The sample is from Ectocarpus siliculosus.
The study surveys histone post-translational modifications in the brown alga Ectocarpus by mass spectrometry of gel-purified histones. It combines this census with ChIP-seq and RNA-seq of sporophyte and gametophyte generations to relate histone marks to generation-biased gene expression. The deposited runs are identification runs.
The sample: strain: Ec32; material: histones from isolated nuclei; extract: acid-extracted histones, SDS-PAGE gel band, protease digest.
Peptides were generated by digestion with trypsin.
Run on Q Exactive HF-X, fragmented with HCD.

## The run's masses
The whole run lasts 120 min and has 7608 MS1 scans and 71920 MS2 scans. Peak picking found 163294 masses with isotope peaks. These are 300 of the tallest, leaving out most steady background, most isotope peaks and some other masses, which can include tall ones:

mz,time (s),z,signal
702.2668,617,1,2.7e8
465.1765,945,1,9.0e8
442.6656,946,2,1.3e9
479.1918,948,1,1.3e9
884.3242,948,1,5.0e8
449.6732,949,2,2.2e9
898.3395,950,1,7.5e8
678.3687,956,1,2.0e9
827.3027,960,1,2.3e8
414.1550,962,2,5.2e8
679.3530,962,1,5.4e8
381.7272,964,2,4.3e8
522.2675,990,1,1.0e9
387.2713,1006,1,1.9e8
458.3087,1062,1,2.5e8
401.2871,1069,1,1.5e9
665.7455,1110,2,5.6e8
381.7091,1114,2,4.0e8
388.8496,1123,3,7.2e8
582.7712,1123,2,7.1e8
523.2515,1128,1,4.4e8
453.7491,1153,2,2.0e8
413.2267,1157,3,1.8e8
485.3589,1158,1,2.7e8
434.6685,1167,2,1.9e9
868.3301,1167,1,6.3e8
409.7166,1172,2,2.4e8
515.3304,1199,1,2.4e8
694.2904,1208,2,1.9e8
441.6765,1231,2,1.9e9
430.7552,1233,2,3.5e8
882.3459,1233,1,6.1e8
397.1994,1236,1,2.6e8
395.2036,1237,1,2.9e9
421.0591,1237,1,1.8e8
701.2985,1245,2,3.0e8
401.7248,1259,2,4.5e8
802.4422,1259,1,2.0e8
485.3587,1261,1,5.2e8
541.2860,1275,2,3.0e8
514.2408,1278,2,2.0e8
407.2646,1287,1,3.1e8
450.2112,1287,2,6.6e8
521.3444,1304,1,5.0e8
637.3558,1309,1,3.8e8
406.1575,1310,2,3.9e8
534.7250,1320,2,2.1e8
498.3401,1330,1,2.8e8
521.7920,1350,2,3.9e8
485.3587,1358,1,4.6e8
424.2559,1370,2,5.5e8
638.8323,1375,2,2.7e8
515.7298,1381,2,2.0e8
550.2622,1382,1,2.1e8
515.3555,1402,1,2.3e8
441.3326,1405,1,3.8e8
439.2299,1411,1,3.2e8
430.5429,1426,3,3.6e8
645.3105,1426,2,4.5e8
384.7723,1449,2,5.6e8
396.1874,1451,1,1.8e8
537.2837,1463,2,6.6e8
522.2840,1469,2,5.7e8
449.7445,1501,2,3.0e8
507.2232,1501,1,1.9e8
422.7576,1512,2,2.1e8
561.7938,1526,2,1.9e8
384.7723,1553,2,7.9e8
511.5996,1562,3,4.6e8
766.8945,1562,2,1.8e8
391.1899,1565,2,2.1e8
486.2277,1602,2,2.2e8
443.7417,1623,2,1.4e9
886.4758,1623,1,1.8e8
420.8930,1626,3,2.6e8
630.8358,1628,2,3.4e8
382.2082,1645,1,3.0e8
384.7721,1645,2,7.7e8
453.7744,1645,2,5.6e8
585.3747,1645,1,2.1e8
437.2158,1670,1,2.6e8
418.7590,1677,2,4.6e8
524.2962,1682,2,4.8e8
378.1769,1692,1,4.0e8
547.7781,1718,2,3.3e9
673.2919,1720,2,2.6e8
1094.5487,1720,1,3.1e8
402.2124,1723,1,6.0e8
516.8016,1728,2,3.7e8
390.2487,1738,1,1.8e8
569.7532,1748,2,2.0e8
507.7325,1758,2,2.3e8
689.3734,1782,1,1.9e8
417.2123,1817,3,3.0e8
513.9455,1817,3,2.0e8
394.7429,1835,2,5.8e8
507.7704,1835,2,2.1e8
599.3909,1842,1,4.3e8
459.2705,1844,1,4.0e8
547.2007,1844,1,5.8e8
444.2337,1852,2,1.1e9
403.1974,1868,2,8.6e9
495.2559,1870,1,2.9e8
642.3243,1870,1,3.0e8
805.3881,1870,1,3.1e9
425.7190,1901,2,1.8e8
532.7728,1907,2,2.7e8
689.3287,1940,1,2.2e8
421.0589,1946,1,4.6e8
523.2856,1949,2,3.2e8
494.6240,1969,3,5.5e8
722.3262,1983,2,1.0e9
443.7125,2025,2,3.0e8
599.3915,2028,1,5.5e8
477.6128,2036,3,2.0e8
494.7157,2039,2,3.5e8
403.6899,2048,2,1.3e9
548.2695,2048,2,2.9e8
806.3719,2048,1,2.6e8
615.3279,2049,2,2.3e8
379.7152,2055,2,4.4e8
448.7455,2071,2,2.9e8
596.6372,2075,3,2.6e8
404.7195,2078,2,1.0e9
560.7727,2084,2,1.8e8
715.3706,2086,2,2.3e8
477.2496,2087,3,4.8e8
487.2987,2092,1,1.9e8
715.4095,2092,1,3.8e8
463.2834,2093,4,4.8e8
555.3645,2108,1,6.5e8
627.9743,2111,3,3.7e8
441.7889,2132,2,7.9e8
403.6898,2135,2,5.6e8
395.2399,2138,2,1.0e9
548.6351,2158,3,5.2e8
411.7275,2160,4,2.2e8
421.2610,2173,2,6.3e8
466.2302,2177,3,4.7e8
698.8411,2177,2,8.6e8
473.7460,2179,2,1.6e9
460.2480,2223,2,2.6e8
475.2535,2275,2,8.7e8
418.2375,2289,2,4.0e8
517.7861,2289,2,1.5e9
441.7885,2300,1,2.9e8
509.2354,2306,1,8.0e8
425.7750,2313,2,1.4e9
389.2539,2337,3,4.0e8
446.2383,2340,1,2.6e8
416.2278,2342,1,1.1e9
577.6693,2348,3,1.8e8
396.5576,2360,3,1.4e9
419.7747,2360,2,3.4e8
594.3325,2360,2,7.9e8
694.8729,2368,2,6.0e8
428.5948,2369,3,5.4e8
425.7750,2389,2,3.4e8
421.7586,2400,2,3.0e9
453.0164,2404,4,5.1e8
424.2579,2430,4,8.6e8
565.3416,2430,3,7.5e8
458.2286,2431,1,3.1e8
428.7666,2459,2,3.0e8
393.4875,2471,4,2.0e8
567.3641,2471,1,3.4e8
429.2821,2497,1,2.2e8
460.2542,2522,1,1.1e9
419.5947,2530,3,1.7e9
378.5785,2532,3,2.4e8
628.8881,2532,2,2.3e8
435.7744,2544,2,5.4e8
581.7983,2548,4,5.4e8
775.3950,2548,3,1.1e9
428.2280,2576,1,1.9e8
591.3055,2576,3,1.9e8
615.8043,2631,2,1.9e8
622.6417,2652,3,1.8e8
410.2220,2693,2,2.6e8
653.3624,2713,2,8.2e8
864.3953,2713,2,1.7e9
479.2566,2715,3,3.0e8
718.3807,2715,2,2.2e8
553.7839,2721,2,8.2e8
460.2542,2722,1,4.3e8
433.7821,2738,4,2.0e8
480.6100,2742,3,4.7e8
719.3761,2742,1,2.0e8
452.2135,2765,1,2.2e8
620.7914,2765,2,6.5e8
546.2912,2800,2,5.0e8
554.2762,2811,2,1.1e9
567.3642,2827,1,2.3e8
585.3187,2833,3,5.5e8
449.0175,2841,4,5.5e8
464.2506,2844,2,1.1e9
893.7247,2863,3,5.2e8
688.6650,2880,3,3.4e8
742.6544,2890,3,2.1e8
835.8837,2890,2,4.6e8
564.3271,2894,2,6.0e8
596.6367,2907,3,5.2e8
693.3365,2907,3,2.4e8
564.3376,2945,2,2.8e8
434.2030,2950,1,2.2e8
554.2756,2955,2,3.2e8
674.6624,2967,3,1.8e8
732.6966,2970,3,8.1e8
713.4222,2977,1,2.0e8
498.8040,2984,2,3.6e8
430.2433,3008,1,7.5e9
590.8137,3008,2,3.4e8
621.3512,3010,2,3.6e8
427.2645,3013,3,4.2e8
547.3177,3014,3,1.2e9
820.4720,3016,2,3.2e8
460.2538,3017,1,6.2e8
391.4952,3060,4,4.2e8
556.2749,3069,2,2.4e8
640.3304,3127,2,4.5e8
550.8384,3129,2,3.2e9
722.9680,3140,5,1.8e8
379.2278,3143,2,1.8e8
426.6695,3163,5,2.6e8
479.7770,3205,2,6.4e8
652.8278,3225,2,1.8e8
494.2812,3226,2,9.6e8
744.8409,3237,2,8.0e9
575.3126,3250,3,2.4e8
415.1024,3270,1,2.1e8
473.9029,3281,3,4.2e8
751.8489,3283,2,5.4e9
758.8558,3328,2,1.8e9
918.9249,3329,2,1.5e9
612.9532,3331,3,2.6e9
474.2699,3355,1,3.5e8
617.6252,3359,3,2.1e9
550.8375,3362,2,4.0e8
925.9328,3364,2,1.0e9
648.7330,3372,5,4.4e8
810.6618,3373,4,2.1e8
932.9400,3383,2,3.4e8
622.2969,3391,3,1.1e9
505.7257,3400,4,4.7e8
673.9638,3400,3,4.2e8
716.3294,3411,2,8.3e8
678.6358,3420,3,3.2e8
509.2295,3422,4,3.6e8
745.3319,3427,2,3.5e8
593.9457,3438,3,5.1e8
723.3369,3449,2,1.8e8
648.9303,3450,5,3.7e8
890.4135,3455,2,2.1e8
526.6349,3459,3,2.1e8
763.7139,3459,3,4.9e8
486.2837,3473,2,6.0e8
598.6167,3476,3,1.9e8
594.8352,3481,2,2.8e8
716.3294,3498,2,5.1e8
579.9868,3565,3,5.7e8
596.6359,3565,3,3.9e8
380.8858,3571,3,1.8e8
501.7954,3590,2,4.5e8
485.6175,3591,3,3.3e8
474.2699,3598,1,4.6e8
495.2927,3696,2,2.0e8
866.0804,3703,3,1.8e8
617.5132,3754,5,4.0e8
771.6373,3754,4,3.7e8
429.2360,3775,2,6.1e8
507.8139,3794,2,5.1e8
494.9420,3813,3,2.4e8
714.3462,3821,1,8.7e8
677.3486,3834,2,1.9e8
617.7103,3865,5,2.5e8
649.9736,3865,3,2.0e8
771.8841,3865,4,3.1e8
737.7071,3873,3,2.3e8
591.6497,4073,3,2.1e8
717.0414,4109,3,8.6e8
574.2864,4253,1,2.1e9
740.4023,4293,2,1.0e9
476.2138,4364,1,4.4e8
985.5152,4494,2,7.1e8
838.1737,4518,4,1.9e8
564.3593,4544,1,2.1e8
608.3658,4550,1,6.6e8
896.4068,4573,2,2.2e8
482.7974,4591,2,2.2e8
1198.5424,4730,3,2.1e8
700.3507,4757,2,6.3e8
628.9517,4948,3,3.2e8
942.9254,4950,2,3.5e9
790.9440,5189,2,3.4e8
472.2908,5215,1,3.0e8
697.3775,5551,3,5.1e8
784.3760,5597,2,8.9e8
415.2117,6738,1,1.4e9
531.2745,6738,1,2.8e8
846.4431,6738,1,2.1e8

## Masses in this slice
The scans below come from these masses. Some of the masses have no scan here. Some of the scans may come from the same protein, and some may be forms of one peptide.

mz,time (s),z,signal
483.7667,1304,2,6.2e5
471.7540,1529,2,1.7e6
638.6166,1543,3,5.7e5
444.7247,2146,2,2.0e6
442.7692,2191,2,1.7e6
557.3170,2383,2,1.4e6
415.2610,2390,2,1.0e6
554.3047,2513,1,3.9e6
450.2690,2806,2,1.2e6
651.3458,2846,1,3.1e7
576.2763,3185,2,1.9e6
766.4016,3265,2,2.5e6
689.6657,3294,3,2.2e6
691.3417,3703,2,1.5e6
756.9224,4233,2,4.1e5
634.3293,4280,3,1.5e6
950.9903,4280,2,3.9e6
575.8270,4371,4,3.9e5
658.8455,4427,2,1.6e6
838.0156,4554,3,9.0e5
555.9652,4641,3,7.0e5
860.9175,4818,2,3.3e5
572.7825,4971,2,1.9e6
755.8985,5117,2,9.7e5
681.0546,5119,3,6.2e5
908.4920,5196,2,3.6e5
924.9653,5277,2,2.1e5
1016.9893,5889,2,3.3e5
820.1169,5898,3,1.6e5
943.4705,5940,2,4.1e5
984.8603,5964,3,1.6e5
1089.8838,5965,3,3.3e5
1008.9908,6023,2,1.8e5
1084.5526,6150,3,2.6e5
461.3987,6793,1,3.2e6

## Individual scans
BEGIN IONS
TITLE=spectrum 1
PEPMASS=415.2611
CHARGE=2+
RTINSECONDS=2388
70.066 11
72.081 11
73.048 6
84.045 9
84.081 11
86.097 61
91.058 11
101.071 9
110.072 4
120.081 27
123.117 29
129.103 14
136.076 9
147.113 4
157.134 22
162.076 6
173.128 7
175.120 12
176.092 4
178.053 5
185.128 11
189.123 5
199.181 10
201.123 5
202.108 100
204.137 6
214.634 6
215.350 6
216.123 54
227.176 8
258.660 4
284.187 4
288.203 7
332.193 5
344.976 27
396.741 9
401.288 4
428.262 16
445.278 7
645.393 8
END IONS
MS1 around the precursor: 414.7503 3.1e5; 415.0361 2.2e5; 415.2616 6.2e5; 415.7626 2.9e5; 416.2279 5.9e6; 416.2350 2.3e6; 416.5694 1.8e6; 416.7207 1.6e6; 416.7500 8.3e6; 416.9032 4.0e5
Proposed sequence: LASILQGK (prob. 98%)
From: Alanine--tRNA ligase (ALARS, D7FPP9)
Ions assigned:
147.113 → y1 +K
204.137 → y2 +G
332.193 → y3 +Q
445.278 → y4 +L
645.393 → y6 +SI
185.128 → b2 +LA
129.103 → y1-H2O
157.134 → a2
84.045 → immonium Q-NH3
84.081 → immonium K-NH3
86.097 → immonium L/I
101.071 → immonium Q

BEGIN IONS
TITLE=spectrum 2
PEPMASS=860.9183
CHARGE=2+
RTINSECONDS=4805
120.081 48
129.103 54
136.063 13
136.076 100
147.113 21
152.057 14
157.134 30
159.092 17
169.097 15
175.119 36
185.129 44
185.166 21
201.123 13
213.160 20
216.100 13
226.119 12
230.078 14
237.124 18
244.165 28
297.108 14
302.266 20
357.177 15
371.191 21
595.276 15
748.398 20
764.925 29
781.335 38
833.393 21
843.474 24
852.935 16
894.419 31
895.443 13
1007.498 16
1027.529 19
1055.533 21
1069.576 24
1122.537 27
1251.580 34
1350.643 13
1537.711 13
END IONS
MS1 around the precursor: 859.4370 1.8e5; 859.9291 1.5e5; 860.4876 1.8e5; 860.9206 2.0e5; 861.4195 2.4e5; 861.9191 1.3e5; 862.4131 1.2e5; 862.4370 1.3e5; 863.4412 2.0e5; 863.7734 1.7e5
Proposed sequence: ALADVEDILGESEMTK (prob. 99%)
From: Tripeptidyl-peptidase 2 (Esi_0004_0272, D8LMK5)
Ions assigned:
147.113 → y1 +K
595.276 → y5
781.335 → y7 +GE
894.419 → y8 +L
1007.498 → y9 +I
1122.537 → y10 +D
1251.580 → y11 +E
1350.643 → y12 +V
185.129 → b2 +AL
371.191 → b4 +AD
129.103 → y1-H2O
157.134 → a2

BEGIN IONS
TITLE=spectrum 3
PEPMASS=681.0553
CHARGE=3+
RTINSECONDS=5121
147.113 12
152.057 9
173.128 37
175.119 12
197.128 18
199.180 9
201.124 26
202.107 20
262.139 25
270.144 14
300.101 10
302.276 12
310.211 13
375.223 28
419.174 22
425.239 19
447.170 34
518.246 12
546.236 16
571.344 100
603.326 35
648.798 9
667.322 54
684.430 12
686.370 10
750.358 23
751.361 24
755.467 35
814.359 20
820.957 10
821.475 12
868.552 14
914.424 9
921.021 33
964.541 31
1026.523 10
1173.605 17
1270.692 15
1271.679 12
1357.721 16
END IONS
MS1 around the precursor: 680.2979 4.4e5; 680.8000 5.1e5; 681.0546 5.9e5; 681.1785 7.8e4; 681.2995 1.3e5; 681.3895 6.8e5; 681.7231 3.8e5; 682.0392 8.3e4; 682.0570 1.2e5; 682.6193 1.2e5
Proposed sequence: LSSIERPGWFIAIPVIDK (prob. 99%)
From: Band 7 domain-containing protein (Esi_0224_0002, D8LIQ8)
Ions assigned:
147.113 → y1 +K
262.139 → y2 +D
375.223 → y3 +I
571.344 → y5 +PV
684.430 → y6 +I
755.467 → y7 +A
868.552 → y8 +I
820.957 → y14++
921.021 → y16++ +SI
964.541 → y17++ +S
201.124 → b2 +LS
1026.523 → b9
1173.605 → b10 +F
1357.721 → b12 +IA
270.144 → b3-H2O
173.128 → a2
197.128 → PV internal
310.211 → IPV internal
425.239 → PVID internal

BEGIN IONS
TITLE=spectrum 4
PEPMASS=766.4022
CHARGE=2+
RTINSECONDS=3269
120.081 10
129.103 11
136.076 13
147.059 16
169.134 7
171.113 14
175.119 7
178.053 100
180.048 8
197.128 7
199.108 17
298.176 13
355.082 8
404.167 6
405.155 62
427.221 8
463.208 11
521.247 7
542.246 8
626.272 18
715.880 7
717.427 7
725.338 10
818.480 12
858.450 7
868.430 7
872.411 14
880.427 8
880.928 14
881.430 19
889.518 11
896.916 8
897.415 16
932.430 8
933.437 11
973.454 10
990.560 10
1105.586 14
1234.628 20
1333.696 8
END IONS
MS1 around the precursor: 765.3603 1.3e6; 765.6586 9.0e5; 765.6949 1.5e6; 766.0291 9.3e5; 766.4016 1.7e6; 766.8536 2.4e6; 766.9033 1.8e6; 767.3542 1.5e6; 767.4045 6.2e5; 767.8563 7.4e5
Proposed sequence: TPVEDTATSTALLGR (prob. 99%)
From: Plastid lipid-associated protein/fibrillin conserved domain-containing protein (Esi_0035_0130, D7FYX5)
Ions assigned:
175.119 → y1 +R
717.427 → y7
818.480 → y8 +T
889.518 → y9 +A
990.560 → y10 +T
1105.586 → y11 +D
1234.628 → y12 +E
1333.696 → y13 +V
715.880 → y14++ +P
199.108 → b2 +TP
298.176 → b3 +V
427.221 → b4 +E
542.246 → b5 +D
171.113 → a2

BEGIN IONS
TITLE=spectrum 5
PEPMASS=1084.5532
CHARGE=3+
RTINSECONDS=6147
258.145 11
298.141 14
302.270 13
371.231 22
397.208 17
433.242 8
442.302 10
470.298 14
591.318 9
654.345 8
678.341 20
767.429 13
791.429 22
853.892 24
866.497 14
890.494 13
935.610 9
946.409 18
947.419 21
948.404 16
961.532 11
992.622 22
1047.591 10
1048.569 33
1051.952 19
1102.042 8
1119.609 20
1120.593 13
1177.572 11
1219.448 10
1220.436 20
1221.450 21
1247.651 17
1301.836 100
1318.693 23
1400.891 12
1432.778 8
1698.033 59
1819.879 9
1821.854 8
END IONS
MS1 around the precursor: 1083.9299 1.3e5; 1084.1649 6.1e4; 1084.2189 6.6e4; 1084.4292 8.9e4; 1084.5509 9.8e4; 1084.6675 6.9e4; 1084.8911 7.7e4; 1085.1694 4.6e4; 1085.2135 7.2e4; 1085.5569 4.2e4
Proposed sequence: SSNTMLFSDRPADVNALIAQASAVLSSAGAASK selected as M+1 (prob. 90%)
From: Band 7 domain-containing protein (Esi_0224_0002, D8LIQ8)
Ions assigned:
433.242 → y5
591.318 → y7 +SA
678.341 → y8 +S
791.429 → y9 +L
890.494 → y10 +V
961.532 → y11 +A
1048.569 → y12 +S
1119.609 → y13 +A
1247.651 → y14 +Q
1318.693 → y15 +A
853.892 → b16++
1819.879 → b17 +L
1102.042 → b21++
258.145 → SAV internal
371.231 → SAVL internal

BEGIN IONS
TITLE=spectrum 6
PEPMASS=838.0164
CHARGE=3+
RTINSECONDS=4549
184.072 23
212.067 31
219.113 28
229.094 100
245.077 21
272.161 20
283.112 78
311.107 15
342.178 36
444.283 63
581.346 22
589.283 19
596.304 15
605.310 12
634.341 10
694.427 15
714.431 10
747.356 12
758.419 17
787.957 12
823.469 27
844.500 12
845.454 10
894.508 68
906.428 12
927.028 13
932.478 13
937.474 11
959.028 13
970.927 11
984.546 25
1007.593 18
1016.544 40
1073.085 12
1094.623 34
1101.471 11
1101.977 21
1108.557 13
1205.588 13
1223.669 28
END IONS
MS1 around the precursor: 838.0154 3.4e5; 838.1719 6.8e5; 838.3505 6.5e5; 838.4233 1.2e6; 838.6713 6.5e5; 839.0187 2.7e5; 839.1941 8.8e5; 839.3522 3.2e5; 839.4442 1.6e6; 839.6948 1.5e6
Proposed sequence: none found
A peptide near this m/z would explain some peaks: NNITGLVDYM[+15.9949]KNPTTYDGLESIAEIHPSIK/4 at m/z 838.17, with b2 229.094, b3 342.178, y4 444.283, y6 694.427, y7 823.469, y8 894.508, y9 1007.593, y10 1094.623, y11 1223.669

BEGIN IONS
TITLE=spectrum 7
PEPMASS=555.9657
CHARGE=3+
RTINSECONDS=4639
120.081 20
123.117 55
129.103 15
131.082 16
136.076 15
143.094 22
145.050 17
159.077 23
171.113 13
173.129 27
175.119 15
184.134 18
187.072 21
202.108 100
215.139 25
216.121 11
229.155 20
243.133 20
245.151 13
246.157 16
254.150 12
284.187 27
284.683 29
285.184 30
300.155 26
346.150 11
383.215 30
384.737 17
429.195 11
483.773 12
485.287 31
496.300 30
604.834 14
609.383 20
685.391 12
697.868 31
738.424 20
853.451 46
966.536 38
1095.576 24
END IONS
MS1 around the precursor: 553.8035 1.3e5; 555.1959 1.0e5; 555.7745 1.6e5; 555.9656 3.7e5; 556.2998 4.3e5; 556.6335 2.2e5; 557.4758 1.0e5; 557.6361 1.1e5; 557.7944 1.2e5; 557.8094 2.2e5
Proposed sequence: ASIGELELDEILHAR (prob. 99%)
From: Band 7 domain-containing protein (Esi_0224_0002, D8LIQ8)
Ions assigned:
175.119 → y1 +R
246.157 → y2 +A
383.215 → y3 +H
496.300 → y4 +L
609.383 → y5 +I
738.424 → y6 +E
853.451 → y7 +D
966.536 → y8 +L
483.773 → y8++
1095.576 → y9 +E
604.834 → y10++ +L
697.868 → y12++ +GE
159.077 → b2 +AS
254.150 → b3-H2O
131.082 → a2
300.155 → IGE internal
429.195 → GELE internal

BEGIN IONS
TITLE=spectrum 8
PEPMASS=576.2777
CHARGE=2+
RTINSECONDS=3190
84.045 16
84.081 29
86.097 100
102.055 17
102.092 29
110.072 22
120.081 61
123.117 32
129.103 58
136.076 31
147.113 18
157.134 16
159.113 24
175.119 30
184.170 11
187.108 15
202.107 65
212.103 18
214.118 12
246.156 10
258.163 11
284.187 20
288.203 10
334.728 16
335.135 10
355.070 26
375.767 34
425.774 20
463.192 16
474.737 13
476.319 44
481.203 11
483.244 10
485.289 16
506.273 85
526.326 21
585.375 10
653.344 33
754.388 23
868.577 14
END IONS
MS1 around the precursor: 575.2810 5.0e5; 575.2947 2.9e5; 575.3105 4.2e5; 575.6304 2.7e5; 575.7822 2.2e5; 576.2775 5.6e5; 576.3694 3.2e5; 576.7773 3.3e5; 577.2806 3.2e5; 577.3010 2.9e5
Proposed sequence: EGPNTFPSFR (prob. 99%)
From: Plastid lipid-associated protein/fibrillin conserved domain-containing protein (Esi_0035_0130, D7FYX5)
Ions assigned:
175.119 → y1 +R
506.273 → y4 +PSF
653.344 → y5 +F
754.388 → y6 +T
483.244 → y8++ +PN
474.737 → y8-NH3++
481.203 → b5-H2O
102.055 → a1
84.045 → immonium E-H2O
120.081 → immonium F

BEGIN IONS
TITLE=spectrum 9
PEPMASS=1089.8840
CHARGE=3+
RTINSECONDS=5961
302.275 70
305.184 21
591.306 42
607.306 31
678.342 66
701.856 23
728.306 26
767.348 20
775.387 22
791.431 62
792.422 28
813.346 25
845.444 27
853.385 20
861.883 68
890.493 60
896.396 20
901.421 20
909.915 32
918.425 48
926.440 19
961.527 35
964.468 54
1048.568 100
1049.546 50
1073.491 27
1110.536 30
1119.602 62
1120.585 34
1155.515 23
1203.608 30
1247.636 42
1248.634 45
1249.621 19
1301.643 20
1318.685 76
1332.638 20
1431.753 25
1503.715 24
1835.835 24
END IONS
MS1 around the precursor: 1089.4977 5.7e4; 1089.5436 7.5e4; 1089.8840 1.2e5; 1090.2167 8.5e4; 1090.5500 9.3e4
Proposed sequence: SSNTM[+15.9949]LFSDRPADVNALIAQASAVLSSAGAASK selected as M+1 (prob. 90%)
From: Band 7 domain-containing protein (Esi_0224_0002, D8LIQ8)
Ions assigned:
305.184 → y3 +ASK
591.306 → y7
678.342 → y8 +S
791.431 → y9 +L
890.493 → y10 +V
961.527 → y11 +A
1048.568 → y12 +S
1119.602 → y13 +A
1247.636 → y14 +Q
1318.685 → y15 +A
1431.753 → y16 +I
1155.515 → b10
861.883 → b16++
1835.835 → b17 +L
918.425 → b17++
853.385 → b16-NH3++
909.915 → b17-NH3++
1248.634 → y14 M+1

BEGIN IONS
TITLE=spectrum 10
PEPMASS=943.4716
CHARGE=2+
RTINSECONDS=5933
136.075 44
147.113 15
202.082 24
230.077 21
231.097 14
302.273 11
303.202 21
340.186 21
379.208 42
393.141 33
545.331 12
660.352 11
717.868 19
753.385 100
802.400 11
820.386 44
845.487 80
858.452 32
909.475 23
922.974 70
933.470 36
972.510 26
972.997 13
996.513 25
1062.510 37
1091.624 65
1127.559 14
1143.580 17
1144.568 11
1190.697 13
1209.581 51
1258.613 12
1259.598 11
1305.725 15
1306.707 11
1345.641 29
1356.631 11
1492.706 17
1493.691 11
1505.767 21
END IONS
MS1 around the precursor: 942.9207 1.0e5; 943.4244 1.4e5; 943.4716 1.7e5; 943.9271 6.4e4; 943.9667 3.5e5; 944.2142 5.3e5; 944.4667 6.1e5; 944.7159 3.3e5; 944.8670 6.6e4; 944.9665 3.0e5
Proposed sequence: SNYDTDVFVPIFEAIR (prob. 85%)
From: Alanine--tRNA ligase (ALARS, D7FPP9)
Ions assigned:
845.487 → y7
1091.624 → y9 +FV
1190.697 → y10 +V
1305.725 → y11 +D
202.082 → b2 +SN
393.141 → NYD internal
136.075 → immonium Y

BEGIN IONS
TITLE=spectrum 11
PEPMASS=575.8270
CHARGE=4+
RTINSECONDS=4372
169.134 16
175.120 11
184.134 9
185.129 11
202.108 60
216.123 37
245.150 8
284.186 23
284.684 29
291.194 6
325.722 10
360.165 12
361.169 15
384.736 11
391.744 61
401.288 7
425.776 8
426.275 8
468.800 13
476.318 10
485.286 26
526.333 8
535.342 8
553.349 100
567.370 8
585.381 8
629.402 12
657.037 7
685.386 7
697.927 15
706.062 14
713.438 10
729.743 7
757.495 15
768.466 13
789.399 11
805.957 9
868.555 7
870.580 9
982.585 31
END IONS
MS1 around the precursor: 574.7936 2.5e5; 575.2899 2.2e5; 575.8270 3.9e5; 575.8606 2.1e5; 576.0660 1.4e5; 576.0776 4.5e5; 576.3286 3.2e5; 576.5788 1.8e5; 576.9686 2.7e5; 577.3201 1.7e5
Proposed sequence: LAFTEKDTPEVAQLKLDLLR (prob. 99%)
From: Plastid lipid-associated protein/fibrillin conserved domain-containing protein (Esi_0035_0130, D7FYX5)
Ions assigned:
175.120 → y1 +R
401.288 → y3 +LL
629.402 → y5 +LD
757.495 → y6 +K
870.580 → y7 +L
535.342 → y9++ +AQ
697.927 → y12++ +PEV
805.957 → y14++ +DT
657.037 → y17+++ +TEK
706.062 → y18+++ +F
729.743 → y19+++ +A
185.129 → b2 +LA
526.333 → y9-H2O++

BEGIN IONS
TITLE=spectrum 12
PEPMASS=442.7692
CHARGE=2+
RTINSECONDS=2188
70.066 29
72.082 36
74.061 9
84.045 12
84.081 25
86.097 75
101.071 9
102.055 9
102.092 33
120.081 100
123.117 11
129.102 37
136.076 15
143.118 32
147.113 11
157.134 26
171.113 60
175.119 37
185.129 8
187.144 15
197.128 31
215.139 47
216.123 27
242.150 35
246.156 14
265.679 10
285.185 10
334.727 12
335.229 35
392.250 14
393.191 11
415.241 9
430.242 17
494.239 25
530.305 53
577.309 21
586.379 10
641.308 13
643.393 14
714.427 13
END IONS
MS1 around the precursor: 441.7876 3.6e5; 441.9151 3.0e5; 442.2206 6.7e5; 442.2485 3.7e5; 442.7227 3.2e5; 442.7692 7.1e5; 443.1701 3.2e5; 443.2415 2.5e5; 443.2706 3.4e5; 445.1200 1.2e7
Proposed sequence: VAALGGGIAR (prob. 99%)
From: Chaperonin cpn60 (CPN, D7FM88)
Ions assigned:
175.119 → y1 +R
246.156 → y2 +A
530.305 → y6
643.393 → y7 +L
714.427 → y8 +A
171.113 → b2 +VA
242.150 → b3 +A
143.118 → a2
72.082 → immonium V
86.097 → immonium L/I

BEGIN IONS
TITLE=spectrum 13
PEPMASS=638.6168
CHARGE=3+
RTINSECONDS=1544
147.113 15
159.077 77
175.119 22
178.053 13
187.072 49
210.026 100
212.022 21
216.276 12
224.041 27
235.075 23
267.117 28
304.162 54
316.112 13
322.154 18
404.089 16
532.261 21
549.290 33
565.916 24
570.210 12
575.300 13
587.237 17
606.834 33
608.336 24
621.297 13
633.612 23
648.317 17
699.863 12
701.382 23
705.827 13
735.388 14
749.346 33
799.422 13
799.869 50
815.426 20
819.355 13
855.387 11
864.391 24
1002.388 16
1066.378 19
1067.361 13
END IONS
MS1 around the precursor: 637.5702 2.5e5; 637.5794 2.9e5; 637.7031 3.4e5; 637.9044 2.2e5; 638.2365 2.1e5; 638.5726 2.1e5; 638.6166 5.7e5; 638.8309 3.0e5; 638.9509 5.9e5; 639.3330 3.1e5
Proposed sequence: DAETSDSAFDKEKADER (prob. 90%)
From: Chaperonin cpn60 (CPN, D7FM88)
Ions assigned:
175.119 → y1 +R
304.162 → y2 +E
648.317 → y11++
705.827 → y12++ +D
749.346 → y13++ +S
799.869 → y14++ +T
864.391 → y15++ +E
187.072 → b2 +DA
316.112 → b3 +E
855.387 → y15-H2O++
159.077 → a2

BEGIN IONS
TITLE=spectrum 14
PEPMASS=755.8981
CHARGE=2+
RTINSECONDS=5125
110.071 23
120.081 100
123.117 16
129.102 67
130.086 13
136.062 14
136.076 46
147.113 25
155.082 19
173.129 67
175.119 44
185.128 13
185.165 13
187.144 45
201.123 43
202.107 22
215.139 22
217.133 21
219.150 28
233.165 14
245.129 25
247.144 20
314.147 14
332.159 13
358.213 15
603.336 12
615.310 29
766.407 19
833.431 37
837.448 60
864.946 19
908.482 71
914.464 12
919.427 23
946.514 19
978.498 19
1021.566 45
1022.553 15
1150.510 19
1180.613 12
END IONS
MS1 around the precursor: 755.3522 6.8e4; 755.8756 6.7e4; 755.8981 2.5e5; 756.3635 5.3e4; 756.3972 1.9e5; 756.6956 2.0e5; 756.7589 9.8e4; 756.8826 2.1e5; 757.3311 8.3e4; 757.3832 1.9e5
Proposed sequence: ASSPFLAAYSDLLR (prob. 90%)
From: Tripeptidyl-peptidase 2 (Esi_0004_0272, D8LMK5)
Ions assigned:
175.119 → y1 +R
766.407 → y6
837.448 → y7 +A
908.482 → y8 +A
1021.566 → y9 +L
314.147 → SPF-H2O internal
332.159 → SPF internal
358.213 → PFL internal
120.081 → immonium F
136.076 → immonium Y

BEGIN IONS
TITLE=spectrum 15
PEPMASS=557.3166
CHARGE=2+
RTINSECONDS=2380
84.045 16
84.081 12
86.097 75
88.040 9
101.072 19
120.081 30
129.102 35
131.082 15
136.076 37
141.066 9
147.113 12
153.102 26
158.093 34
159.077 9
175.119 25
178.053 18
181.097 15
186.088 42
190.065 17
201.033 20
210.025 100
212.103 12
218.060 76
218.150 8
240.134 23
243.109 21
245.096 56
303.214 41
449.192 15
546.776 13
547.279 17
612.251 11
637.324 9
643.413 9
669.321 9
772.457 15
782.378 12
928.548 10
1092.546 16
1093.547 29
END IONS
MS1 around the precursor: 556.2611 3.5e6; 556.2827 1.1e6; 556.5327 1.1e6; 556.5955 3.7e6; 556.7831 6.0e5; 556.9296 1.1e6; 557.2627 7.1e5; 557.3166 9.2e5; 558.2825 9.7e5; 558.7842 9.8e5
Proposed sequence: NAGVEGGIVVAK (prob. 99%)
From: Chaperonin cpn60 (CPN, D7FM88)
Ions assigned:
147.113 → y1 +K
218.150 → y2 +A
643.413 → y7
772.457 → y8 +E
928.548 → y10 +GV
186.088 → b2 +NA
243.109 → b3 +G
129.102 → y1-H2O
158.093 → a2
84.045 → immonium E-H2O
84.081 → immonium K-NH3
86.097 → immonium L/I

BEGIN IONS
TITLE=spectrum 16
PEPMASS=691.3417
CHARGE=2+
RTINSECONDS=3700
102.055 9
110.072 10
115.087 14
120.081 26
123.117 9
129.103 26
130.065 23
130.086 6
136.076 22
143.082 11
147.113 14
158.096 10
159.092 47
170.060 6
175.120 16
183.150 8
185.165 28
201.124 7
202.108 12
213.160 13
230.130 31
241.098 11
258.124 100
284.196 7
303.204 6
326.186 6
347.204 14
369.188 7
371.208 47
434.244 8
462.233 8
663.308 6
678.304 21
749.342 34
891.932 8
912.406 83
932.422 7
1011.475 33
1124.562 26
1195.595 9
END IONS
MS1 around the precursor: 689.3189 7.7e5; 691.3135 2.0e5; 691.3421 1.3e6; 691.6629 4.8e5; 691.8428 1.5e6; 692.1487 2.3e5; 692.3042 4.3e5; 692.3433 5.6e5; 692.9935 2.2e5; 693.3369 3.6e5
Proposed sequence: WALVYASEDATR (prob. 99%)
From: Plastid lipid-associated protein/fibrillin conserved domain-containing protein (Esi_0035_0130, D7FYX5)
Ions assigned:
175.120 → y1 +R
347.204 → y3 +AT
462.233 → y4 +D
678.304 → y6 +SE
749.342 → y7 +A
912.406 → y8 +Y
1011.475 → y9 +V
1124.562 → y10 +L
1195.595 → y11 +A
258.124 → b2 +WA
371.208 → b3 +L
230.130 → a2
185.165 → LV-CO internal
213.160 → LV internal
284.196 → ALV internal
102.055 → immonium E
136.076 → immonium Y
159.092 → immonium W

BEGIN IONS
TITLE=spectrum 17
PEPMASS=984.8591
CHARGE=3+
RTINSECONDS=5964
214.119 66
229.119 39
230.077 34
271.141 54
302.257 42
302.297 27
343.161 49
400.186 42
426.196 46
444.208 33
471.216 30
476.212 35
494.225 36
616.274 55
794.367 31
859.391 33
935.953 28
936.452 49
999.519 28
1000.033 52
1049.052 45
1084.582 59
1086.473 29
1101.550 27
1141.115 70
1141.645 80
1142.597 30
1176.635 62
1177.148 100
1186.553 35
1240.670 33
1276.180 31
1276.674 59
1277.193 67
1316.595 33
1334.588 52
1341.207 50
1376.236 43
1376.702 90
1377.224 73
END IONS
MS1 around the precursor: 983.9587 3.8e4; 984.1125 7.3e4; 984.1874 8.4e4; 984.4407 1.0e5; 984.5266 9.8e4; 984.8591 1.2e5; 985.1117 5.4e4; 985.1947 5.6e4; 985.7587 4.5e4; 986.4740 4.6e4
Proposed sequence: AQAEAQALAVVAEALRDAAGSDAAQLQIAK selected as M+2 (prob. 90%)
From: Band 7 domain-containing protein (Esi_0224_0002, D8LIQ8)
Ions assigned:
999.519 → y20++
1049.052 → y21++ +V
1084.582 → y22++ +A
1141.115 → y23++ +L
1176.635 → y24++ +A
1240.670 → y25++ +Q
1276.180 → y26++ +A
1376.236 → y28++ +AE
271.141 → b3 +AQA
400.186 → b4 +E
471.216 → b5 +A
936.452 → b10-NH3
1276.674 → y26++ M+1

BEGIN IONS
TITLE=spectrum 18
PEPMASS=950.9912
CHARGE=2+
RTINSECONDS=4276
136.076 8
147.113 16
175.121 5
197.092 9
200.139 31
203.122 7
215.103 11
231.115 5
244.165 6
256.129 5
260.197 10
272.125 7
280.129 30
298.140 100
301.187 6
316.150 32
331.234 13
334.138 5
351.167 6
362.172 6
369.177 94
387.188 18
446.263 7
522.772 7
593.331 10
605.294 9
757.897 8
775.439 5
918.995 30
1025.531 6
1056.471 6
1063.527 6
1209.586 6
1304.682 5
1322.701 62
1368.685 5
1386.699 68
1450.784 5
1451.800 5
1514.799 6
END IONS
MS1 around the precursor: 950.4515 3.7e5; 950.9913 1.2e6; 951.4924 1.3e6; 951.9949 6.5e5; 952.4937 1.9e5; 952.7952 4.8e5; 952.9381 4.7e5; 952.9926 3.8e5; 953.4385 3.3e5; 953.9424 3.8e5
Proposed sequence: [+42.0106]-ATTAKPTYSVM[+15.9949]VFDAIK (prob. 99%)
From: H15 domain-containing protein (Esi_0057_0056, D7G4I5)
Ions assigned:
147.113 → y1 +K
260.197 → y2 +I
331.234 → y3 +A
446.263 → y4 +D
593.331 → y5 +F
1025.531 → y9
1386.699 → y12 +PTY
1514.799 → y13 +K
757.897 → y13++
215.103 → b2 +[+42.0106]-AT
316.150 → b3 +T
387.188 → b4 +A
1209.586 → b11
605.294 → b11++
775.439 → y7-CH4SO
1322.701 → y12-CH4SO
1368.685 → y12-H2O
197.092 → b2-H2O
298.140 → b3-H2O
369.177 → b4-H2O
522.772 → b10-H2O++
918.995 → p-CH4SO++
200.139 → AK internal
301.187 → TAK internal
334.138 → FDA internal
362.172 → PTY internal
136.076 → immonium Y

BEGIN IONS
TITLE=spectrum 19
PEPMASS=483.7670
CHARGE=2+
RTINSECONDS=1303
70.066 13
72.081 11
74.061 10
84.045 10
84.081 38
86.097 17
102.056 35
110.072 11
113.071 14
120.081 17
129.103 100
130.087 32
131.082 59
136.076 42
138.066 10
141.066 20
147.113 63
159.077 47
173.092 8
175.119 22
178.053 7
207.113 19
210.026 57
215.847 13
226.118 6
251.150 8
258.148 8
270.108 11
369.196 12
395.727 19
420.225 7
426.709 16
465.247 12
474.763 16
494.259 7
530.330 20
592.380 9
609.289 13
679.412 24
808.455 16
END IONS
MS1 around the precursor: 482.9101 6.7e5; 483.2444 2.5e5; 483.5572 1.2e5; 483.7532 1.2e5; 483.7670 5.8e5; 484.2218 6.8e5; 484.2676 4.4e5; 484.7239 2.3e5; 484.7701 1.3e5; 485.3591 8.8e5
Proposed sequence: GTESGKFIK (prob. 99%)
From: H15 domain-containing protein (Esi_0057_0056, D7G4I5)
Ions assigned:
147.113 → y1 +K
592.380 → y5
679.412 → y6 +S
808.455 → y7 +E
159.077 → b2 +GT
129.103 → y1-H2O
130.087 → y1-NH3
395.727 → y7-H2O++
141.066 → b2-H2O
270.108 → b3-H2O
131.082 → a2
474.763 → p-H2O++
420.225 → SGKF internal
74.061 → immonium T
84.045 → immonium E-H2O
84.081 → immonium K-NH3
86.097 → immonium L/I
102.056 → immonium E
120.081 → immonium F

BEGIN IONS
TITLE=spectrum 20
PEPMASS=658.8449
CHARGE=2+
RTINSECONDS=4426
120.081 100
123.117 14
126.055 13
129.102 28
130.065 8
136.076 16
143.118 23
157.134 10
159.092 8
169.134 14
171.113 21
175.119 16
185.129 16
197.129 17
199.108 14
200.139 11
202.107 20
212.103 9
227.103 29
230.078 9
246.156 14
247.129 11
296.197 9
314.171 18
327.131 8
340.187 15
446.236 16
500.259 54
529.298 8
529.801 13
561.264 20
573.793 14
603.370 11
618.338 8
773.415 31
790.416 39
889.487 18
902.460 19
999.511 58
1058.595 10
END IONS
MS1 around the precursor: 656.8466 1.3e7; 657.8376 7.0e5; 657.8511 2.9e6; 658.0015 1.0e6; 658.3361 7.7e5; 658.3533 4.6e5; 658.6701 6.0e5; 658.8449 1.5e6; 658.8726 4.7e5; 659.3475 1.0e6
Proposed sequence: GIFPELVDAEAR (prob. 99%)
From: Alanine--tRNA ligase (ALARS, D7FPP9)
Ions assigned:
175.119 → y1 +R
246.156 → y2 +A
446.236 → y4 +AE
561.264 → y5 +D
773.415 → y7 +LV
902.460 → y8 +E
999.511 → y9 +P
500.259 → y9++
573.793 → y10++ +F
171.113 → b2 +GI
143.118 → a2
199.108 → PE-CO internal
227.103 → PE internal
340.187 → PEL internal
120.081 → immonium F

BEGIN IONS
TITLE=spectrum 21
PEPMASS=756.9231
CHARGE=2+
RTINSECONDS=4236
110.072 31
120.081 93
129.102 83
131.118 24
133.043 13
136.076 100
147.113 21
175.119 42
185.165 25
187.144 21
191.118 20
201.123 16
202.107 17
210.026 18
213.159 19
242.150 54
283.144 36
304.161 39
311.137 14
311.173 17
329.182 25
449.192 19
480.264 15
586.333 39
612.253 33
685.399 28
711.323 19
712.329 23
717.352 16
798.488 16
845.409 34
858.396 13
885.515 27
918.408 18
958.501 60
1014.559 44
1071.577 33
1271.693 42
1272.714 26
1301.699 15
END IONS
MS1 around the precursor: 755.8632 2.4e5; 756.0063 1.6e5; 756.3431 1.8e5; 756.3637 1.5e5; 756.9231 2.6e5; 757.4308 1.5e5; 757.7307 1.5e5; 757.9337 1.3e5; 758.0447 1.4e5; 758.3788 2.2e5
Proposed sequence: LQSLLLQNIADER (prob. 99%)
From: Cullin family profile domain-containing protein (Esi_0245_0022, D7FT61)
Ions assigned:
175.119 → y1 +R
304.161 → y2 +E
717.352 → y6
845.409 → y7 +Q
958.501 → y8 +L
1071.577 → y9 +L
1271.693 → y11 +SL
242.150 → b2 +LQ
329.182 → b3 +S
311.173 → b3-H2O

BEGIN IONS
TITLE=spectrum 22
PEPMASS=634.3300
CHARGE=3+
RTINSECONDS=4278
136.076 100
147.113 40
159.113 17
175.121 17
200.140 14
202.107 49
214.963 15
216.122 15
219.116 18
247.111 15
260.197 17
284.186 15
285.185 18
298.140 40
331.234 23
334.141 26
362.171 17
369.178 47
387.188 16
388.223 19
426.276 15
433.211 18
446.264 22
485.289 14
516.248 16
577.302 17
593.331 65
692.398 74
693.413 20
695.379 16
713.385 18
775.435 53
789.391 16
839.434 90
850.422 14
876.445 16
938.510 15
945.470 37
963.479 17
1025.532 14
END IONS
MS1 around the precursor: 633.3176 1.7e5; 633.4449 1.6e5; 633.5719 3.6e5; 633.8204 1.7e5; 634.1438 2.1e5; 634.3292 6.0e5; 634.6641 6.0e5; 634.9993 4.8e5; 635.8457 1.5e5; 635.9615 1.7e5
The same neutral mass as scan 18, at another charge and at about the same time. Shared peaks include that scan's b4, y1, y2, y3, y4, y5 and y9.
Proposed sequence: [+42.0106]-ATTAKPTYSVM[+15.9949]VFDAIK (prob. 99%)
From: H15 domain-containing protein (Esi_0057_0056, D7G4I5)
Ions assigned:
147.113 → y1 +K
260.197 → y2 +I
331.234 → y3 +A
446.264 → y4 +D
593.331 → y5 +F
692.398 → y6 +V
839.434 → y7 +M[+15.9949]
938.510 → y8 +V
1025.532 → y9 +S
387.188 → b4
713.385 → b7 +KPT
876.445 → b8 +Y
963.479 → b9 +S
775.435 → y7-CH4SO
298.140 → b3-H2O
369.178 → b4-H2O
695.379 → b7-H2O
945.470 → b9-H2O
200.140 → AK internal
219.116 → VM[+15.9949]-CO internal
247.111 → VM[+15.9949] internal
334.141 → SVM[+15.9949] internal
362.171 → PTY internal
433.211 → SVM[+15.9949]V internal
136.076 → immonium Y

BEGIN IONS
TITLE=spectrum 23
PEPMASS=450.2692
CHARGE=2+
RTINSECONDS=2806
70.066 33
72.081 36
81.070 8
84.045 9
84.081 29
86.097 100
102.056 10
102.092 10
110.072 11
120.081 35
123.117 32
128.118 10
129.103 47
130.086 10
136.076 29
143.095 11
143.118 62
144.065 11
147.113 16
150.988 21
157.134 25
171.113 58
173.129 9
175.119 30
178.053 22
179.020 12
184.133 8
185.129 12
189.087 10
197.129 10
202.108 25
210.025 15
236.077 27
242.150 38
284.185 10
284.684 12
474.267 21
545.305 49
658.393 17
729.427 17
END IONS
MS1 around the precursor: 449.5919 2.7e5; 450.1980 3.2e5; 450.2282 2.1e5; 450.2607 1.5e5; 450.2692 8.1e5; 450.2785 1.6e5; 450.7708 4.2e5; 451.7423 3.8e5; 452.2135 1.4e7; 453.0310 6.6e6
Proposed sequence: GLALAAVER (prob. 99%)
From: Alanine--tRNA ligase (ALARS, D7FPP9)
Ions assigned:
175.119 → y1 +R
474.267 → y4 +AVE
545.305 → y5 +A
658.393 → y6 +L
729.427 → y7 +A
171.113 → b2 +GL
242.150 → b3 +A
143.118 → a2
157.134 → LA-CO internal
185.129 → LA internal
72.081 → immonium V
84.045 → immonium E-H2O
86.097 → immonium L/I
102.056 → immonium E

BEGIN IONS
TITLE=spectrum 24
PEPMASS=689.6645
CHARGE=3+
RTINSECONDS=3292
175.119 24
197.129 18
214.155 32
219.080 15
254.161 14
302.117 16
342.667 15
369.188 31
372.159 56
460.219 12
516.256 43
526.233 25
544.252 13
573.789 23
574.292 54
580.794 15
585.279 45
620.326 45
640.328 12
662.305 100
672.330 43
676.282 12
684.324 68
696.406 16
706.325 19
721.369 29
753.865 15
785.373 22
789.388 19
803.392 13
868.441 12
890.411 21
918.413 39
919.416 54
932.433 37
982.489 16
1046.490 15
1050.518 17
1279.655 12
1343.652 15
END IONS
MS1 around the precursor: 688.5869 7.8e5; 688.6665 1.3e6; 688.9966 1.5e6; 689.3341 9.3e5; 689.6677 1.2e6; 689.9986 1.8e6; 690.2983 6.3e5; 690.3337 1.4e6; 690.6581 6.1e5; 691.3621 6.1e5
Proposed sequence: QIM[+15.9949]ATYPSLNFTPHQM[+15.9949]R (prob. 99%)
From: H15 domain-containing protein (Esi_0057_0056, D7G4I5)
Ions assigned:
175.119 → y1 +R
684.324 → y5
342.667 → y5++
785.373 → y6 +T
932.433 → y7 +F
1046.490 → y8 +N
1343.652 → y11 +PSL
672.330 → y11++
753.865 → y12++ +Y
460.219 → b4
620.326 → y5-CH4SO
721.369 → y6-CH4SO
868.441 → y7-CH4SO
982.489 → y8-CH4SO
1279.655 → y11-CH4SO
640.328 → y11-CH4SO++
372.159 → b3-NH3
706.325 → b6-H2O
890.411 → b8-H2O
214.155 → a2

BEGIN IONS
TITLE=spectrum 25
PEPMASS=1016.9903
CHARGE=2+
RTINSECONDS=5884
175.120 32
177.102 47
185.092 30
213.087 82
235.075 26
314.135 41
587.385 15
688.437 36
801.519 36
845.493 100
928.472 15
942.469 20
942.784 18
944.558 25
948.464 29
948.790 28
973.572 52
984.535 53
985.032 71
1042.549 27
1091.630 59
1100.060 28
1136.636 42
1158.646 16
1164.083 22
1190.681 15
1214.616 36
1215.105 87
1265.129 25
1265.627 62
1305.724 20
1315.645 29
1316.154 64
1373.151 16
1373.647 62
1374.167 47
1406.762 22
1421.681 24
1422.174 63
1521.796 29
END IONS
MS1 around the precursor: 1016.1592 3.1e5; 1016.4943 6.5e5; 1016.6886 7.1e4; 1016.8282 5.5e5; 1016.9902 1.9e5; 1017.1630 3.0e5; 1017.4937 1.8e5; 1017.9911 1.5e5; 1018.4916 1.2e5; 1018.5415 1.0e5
Against scan 10, this peptide measures about 147.04 Da heavier. Shared peaks include that scan's y7, y9, y10 and y11.
Proposed sequence: M[+15.9949]SNYDTDVFVPIFEAIR (prob. 99%)
From: Alanine--tRNA ligase (ALARS, D7FPP9)
Ions assigned:
175.120 → y1 +R
845.493 → y7
944.558 → y8 +V
1091.630 → y9 +F
1190.681 → y10 +V
1305.724 → y11 +D
1406.762 → y12 +T
1521.796 → y13 +D
235.075 → b2 +M[+15.9949]S
Probable second peptide in the scan: GFPDTTTEDDIRAEFSQYGDITSVILR/3 at m/z 1016.16, with y5 587.385, y6 688.437, y7 801.519, y9 973.572, y10 1136.636

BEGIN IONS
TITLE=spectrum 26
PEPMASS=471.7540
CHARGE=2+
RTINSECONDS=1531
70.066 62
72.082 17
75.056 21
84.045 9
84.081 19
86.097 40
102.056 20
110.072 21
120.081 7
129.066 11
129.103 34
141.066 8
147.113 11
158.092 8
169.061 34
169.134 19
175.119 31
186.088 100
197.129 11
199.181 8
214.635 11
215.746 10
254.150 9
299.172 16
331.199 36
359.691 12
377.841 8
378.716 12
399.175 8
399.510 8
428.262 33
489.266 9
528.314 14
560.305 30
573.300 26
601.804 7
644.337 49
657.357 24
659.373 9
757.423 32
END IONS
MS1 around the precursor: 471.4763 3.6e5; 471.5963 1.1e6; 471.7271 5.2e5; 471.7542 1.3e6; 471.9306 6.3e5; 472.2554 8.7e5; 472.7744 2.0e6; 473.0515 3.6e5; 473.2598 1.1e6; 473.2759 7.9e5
Proposed sequence: GQLATPAER (prob. 98%)
From: Plastid lipid-associated protein/fibrillin conserved domain-containing protein (Esi_0035_0130, D7FYX5)
Ions assigned:
175.119 → y1 +R
573.300 → y5
644.337 → y6 +A
757.423 → y7 +L
186.088 → b2 +GQ
299.172 → b3 +L
169.061 → b2-NH3
158.092 → a2
70.066 → immonium P
84.045 → immonium E-H2O
86.097 → immonium L/I
102.056 → immonium E
Probable second peptide in the scan: KGVATAEPVASAPSK/3 at m/z 471.60, with y1 147.113, y3 331.199, y5 489.266, b6 528.314, y6 560.305, b7 657.357, y7 659.373

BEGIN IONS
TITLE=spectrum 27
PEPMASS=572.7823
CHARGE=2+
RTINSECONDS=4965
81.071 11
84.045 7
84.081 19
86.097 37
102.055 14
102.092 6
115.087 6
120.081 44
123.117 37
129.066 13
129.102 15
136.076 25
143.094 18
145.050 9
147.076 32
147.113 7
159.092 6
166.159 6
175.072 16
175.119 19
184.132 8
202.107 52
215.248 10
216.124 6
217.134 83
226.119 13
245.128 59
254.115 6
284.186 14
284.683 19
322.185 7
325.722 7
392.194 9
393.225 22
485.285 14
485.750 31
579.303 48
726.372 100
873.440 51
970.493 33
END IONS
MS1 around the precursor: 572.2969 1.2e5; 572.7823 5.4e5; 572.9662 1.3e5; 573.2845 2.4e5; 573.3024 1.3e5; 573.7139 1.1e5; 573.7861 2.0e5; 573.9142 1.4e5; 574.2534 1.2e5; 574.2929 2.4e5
Proposed sequence: SSPFFWAFR (prob. 99%)
From: Plastid lipid-associated protein/fibrillin conserved domain-containing protein (Esi_0035_0130, D7FYX5)
Ions assigned:
175.119 → y1 +R
322.185 → y2 +F
393.225 → y3 +A
579.303 → y4 +W
726.372 → y5 +F
873.440 → y6 +F
970.493 → y7 +P
485.750 → y7++
175.072 → b2 +SS
254.115 → b3-H2O
147.076 → a2
217.134 → PF-CO internal
245.128 → PF internal
392.194 → PFF internal
120.081 → immonium F
159.092 → immonium W

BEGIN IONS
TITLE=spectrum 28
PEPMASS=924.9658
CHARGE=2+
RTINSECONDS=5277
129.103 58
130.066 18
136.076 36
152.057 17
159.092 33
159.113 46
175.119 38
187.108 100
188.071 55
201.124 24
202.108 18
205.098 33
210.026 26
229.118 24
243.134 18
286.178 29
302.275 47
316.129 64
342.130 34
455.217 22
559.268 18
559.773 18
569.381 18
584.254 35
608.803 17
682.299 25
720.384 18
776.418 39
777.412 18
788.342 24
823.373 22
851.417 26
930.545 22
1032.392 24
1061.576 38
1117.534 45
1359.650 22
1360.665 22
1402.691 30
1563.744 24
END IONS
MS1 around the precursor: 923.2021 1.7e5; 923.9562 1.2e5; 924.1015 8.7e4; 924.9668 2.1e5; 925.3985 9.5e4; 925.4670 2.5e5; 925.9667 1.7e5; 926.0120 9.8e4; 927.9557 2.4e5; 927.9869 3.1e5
Proposed sequence: SVVPLSHPIMPEDLEW (prob. 90%)
From: N-acetyltransferase domain-containing protein (Esi_0005_0172, D8LNS8)
Ions assigned:
205.098 → y1 +W
788.342 → y6
1563.744 → y13
187.108 → b2 +SV
286.178 → b3 +V
930.545 → b9
1061.576 → b10 +M
1402.691 → b13 +PED
316.129 → y2-H2O
159.113 → a2
342.130 → PED internal
455.217 → PEDL internal
584.254 → PEDLE internal
159.092 → immonium W

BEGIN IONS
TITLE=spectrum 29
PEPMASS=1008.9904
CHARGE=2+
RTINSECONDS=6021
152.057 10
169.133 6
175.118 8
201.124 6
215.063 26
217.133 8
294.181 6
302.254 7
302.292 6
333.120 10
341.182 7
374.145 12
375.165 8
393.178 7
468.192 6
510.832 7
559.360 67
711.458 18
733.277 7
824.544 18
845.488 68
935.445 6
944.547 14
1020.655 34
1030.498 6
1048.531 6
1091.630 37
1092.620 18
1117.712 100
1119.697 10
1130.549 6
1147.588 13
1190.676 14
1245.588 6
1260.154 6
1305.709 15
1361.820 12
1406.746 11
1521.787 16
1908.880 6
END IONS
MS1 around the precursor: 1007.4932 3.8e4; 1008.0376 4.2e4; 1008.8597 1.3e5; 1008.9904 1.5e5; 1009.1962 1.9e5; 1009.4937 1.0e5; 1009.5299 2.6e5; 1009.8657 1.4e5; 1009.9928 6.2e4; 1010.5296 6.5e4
Compared with scan 25, this peptide measures about 16.00 Da lighter. Recurring here: that scan's y1, y7, y8, y9, y10, y11, y12 and y13.
Proposed sequence: MSNYDTDVFVPIFEAIR (prob. 99%)
From: Alanine--tRNA ligase (ALARS, D7FPP9)
Ions assigned:
175.118 → y1 +R
845.488 → y7
944.547 → y8 +V
1091.630 → y9 +F
1190.676 → y10 +V
1305.709 → y11 +D
1406.746 → y12 +T
1521.787 → y13 +D
333.120 → b3 +MSN

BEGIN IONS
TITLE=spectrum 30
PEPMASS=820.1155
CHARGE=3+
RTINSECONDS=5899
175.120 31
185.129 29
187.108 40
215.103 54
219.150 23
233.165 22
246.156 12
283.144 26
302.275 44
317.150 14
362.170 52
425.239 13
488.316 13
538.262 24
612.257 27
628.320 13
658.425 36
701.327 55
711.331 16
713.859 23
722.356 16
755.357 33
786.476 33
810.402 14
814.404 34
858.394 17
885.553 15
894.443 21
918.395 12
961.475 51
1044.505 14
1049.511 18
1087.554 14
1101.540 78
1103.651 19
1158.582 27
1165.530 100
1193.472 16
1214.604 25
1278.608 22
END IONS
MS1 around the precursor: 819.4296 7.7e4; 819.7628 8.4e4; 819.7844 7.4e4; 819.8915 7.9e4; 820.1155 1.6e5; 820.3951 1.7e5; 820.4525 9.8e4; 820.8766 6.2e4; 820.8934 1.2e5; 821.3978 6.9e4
Proposed sequence: ALVTDQESAKDPVAFVQGLLSLR selected as M+1 (prob. 85%)
From: Cullin family profile domain-containing protein (Esi_0245_0022, D7FT61)
Ions assigned:
175.120 → y1 +R
488.316 → y4 +LSL
658.425 → y6 +GL
786.476 → y7 +Q
885.553 → y8 +V
1103.651 → y10 +AF
185.129 → b2 +AL
628.320 → b6
1158.582 → b11

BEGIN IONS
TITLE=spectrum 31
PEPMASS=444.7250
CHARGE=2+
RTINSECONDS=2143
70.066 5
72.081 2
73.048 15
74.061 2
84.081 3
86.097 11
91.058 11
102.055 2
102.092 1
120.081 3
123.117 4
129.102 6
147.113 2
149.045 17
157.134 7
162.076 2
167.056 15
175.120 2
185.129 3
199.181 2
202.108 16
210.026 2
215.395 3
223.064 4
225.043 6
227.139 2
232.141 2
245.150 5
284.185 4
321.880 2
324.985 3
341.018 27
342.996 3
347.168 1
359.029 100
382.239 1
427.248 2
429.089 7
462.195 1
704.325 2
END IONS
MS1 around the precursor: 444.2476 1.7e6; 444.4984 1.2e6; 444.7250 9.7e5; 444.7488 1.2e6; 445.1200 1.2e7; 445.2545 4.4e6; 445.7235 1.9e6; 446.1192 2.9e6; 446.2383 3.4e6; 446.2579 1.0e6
Proposed sequence: ILAEDDGR (prob. 70%)
From: Uncharacterized protein (Esi_0053_0053, D8LPR4), if the peptide is right
Ions assigned:
175.120 → y1 +R
232.141 → y2 +G
347.168 → y3 +D
462.195 → y4 +D
199.181 → a2
86.097 → immonium L/I
102.055 → immonium E

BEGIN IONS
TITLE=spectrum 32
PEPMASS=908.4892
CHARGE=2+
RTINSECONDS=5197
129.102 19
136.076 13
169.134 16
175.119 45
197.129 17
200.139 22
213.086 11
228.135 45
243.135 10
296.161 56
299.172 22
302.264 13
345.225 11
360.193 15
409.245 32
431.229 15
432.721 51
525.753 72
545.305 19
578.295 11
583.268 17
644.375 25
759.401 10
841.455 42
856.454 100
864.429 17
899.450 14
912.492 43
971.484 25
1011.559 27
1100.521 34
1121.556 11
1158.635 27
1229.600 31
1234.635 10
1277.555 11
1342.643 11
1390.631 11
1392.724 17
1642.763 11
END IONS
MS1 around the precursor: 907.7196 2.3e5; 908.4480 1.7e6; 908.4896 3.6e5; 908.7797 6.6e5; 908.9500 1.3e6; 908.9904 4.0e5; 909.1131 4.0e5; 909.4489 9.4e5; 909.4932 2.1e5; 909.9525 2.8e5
Proposed sequence: NLPVYAFVAPLEQAQR (prob. 90%)
From: Alanine--tRNA ligase (ALARS, D7FPP9)
Ions assigned:
175.119 → y1 +R
841.455 → y7
912.492 → y8 +A
1011.559 → y9 +V
1158.635 → y10 +F
1392.724 → y12 +YA
228.135 → b2 +NL
200.139 → a2
360.193 → PVY internal
431.229 → PVYA internal
578.295 → PVYAF internal
136.076 → immonium Y
Probable second peptide in the scan: LNAFGLKFDDLM[+15.9949]IEEDPDVAEAVR/3 at m/z 908.45, with b3 299.172, y3 345.225, y5 545.305, y6 644.375, y7 759.401, y8 856.454, y9 971.484, y10 1100.521

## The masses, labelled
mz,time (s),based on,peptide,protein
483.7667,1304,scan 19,GTESGKFIK,H15 domain-containing protein (D7G4I5)
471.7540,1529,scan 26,GQLATPAER,Plastid lipid-associated protein/fibrillin conserved domain-containing protein (D7FYX5)
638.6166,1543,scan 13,DAETSDSAFDKEKADER,CPN
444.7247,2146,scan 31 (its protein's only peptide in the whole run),ILAEDDGR (uncertain),"Uncharacterized protein (D8LPR4), if the peptide is right (rests on one peptide)"
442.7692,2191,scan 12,VAALGGGIAR,CPN
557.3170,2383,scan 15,NAGVEGGIVVAK,CPN
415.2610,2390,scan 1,LASILQGK,ALARS
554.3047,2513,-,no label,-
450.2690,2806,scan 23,GLALAAVER,ALARS
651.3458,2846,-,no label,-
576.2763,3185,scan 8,EGPNTFPSFR,Plastid lipid-associated protein/fibrillin conserved domain-containing protein (D7FYX5)
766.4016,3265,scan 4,TPVEDTATSTALLGR,Plastid lipid-associated protein/fibrillin conserved domain-containing protein (D7FYX5)
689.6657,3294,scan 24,QIM[+15.9949]ATYPSLNFTPHQM[+15.9949]R,H15 domain-containing protein (D7G4I5)
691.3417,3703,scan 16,WALVYASEDATR,Plastid lipid-associated protein/fibrillin conserved domain-containing protein (D7FYX5)
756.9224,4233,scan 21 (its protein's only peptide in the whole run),LQSLLLQNIADER,Cullin family profile domain-containing protein (D7FT61) (rests on one peptide)
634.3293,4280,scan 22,[+42.0106]-ATTAKPTYSVM[+15.9949]VFDAIK,H15 domain-containing protein (D7G4I5)
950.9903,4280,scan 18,[+42.0106]-ATTAKPTYSVM[+15.9949]VFDAIK,H15 domain-containing protein (D7G4I5)
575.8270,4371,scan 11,LAFTEKDTPEVAQLKLDLLR,Plastid lipid-associated protein/fibrillin conserved domain-containing protein (D7FYX5)
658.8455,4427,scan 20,GIFPELVDAEAR,ALARS
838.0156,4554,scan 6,no label,-
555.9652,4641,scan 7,ASIGELELDEILHAR,Band 7 domain-containing protein (D8LIQ8)
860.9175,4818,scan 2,ALADVEDILGESEMTK,Tripeptidyl-peptidase 2 (D8LMK5)
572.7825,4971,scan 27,SSPFFWAFR,Plastid lipid-associated protein/fibrillin conserved domain-containing protein (D7FYX5)
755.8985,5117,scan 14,ASSPFLAAYSDLLR,Tripeptidyl-peptidase 2 (D8LMK5)
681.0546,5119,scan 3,LSSIERPGWFIAIPVIDK,Band 7 domain-containing protein (D8LIQ8)
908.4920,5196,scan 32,NLPVYAFVAPLEQAQR,ALARS
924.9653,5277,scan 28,SVVPLSHPIMPEDLEW,N-acetyltransferase domain-containing protein (D8LNS8)
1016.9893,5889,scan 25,M[+15.9949]SNYDTDVFVPIFEAIR,ALARS
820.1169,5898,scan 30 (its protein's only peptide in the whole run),ALVTDQESAKDPVAFVQGLLSLR selected as M+1,Cullin family profile domain-containing protein (D7FT61) (rests on one peptide)
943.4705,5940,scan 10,SNYDTDVFVPIFEAIR,ALARS
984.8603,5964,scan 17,AQAEAQALAVVAEALRDAAGSDAAQLQIAK selected as M+2,Band 7 domain-containing protein (D8LIQ8)
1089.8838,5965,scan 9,SSNTM[+15.9949]LFSDRPADVNALIAQASAVLSSAGAASK selected as M+1,Band 7 domain-containing protein (D8LIQ8)
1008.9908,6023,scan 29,MSNYDTDVFVPIFEAIR,ALARS
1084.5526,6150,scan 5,SSNTMLFSDRPADVNALIAQASAVLSSAGAASK selected as M+1,Band 7 domain-containing protein (D8LIQ8)
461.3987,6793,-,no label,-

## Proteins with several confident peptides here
- Scans 1, 10, 20, 23, 25, 29 and 32: 6 peptides of Alanine--tRNA ligase (ALARS, D7FPP9). These scans cover residues 273-297, 385-396, 698-713 and 793-801 of its 992 residues.
- Scans 2 and 14: 2 peptides of Tripeptidyl-peptidase 2 (Esi_0004_0272, D8LMK5). These scans cover residues 1277-1306 of its 1387 residues.
- Scans 3, 5, 7, 9 and 17: 4 peptides of Band 7 domain-containing protein (Esi_0224_0002, D8LIQ8). These scans cover residues 127-144, 208-222, 334-363 and 375-407 of its 426 residues.
- Scans 4, 8, 11, 16, 26 and 27: 6 peptides of Plastid lipid-associated protein/fibrillin conserved domain-containing protein (Esi_0035_0130, D7FYX5). These scans cover residues 98-117, 125-133, 147-182 and 254-263 of its 358 residues.
- Scans 12, 13 and 15: 3 peptides of Chaperonin cpn60 (CPN, D7FM88). These scans cover residues 424-450 and 531-542 of its 620 residues.
- Scans 18, 19, 22 and 24: 3 peptides of H15 domain-containing protein (Esi_0057_0056, D7G4I5). These scans cover residues 2-18, 34-50 and 56-64 of its 155 residues.
- Scans 21 and 30: 2 peptides of Cullin family profile domain-containing protein (Esi_0245_0022, D7FT61). These scans cover residues 154-166 and 320-342 of its 737 residues.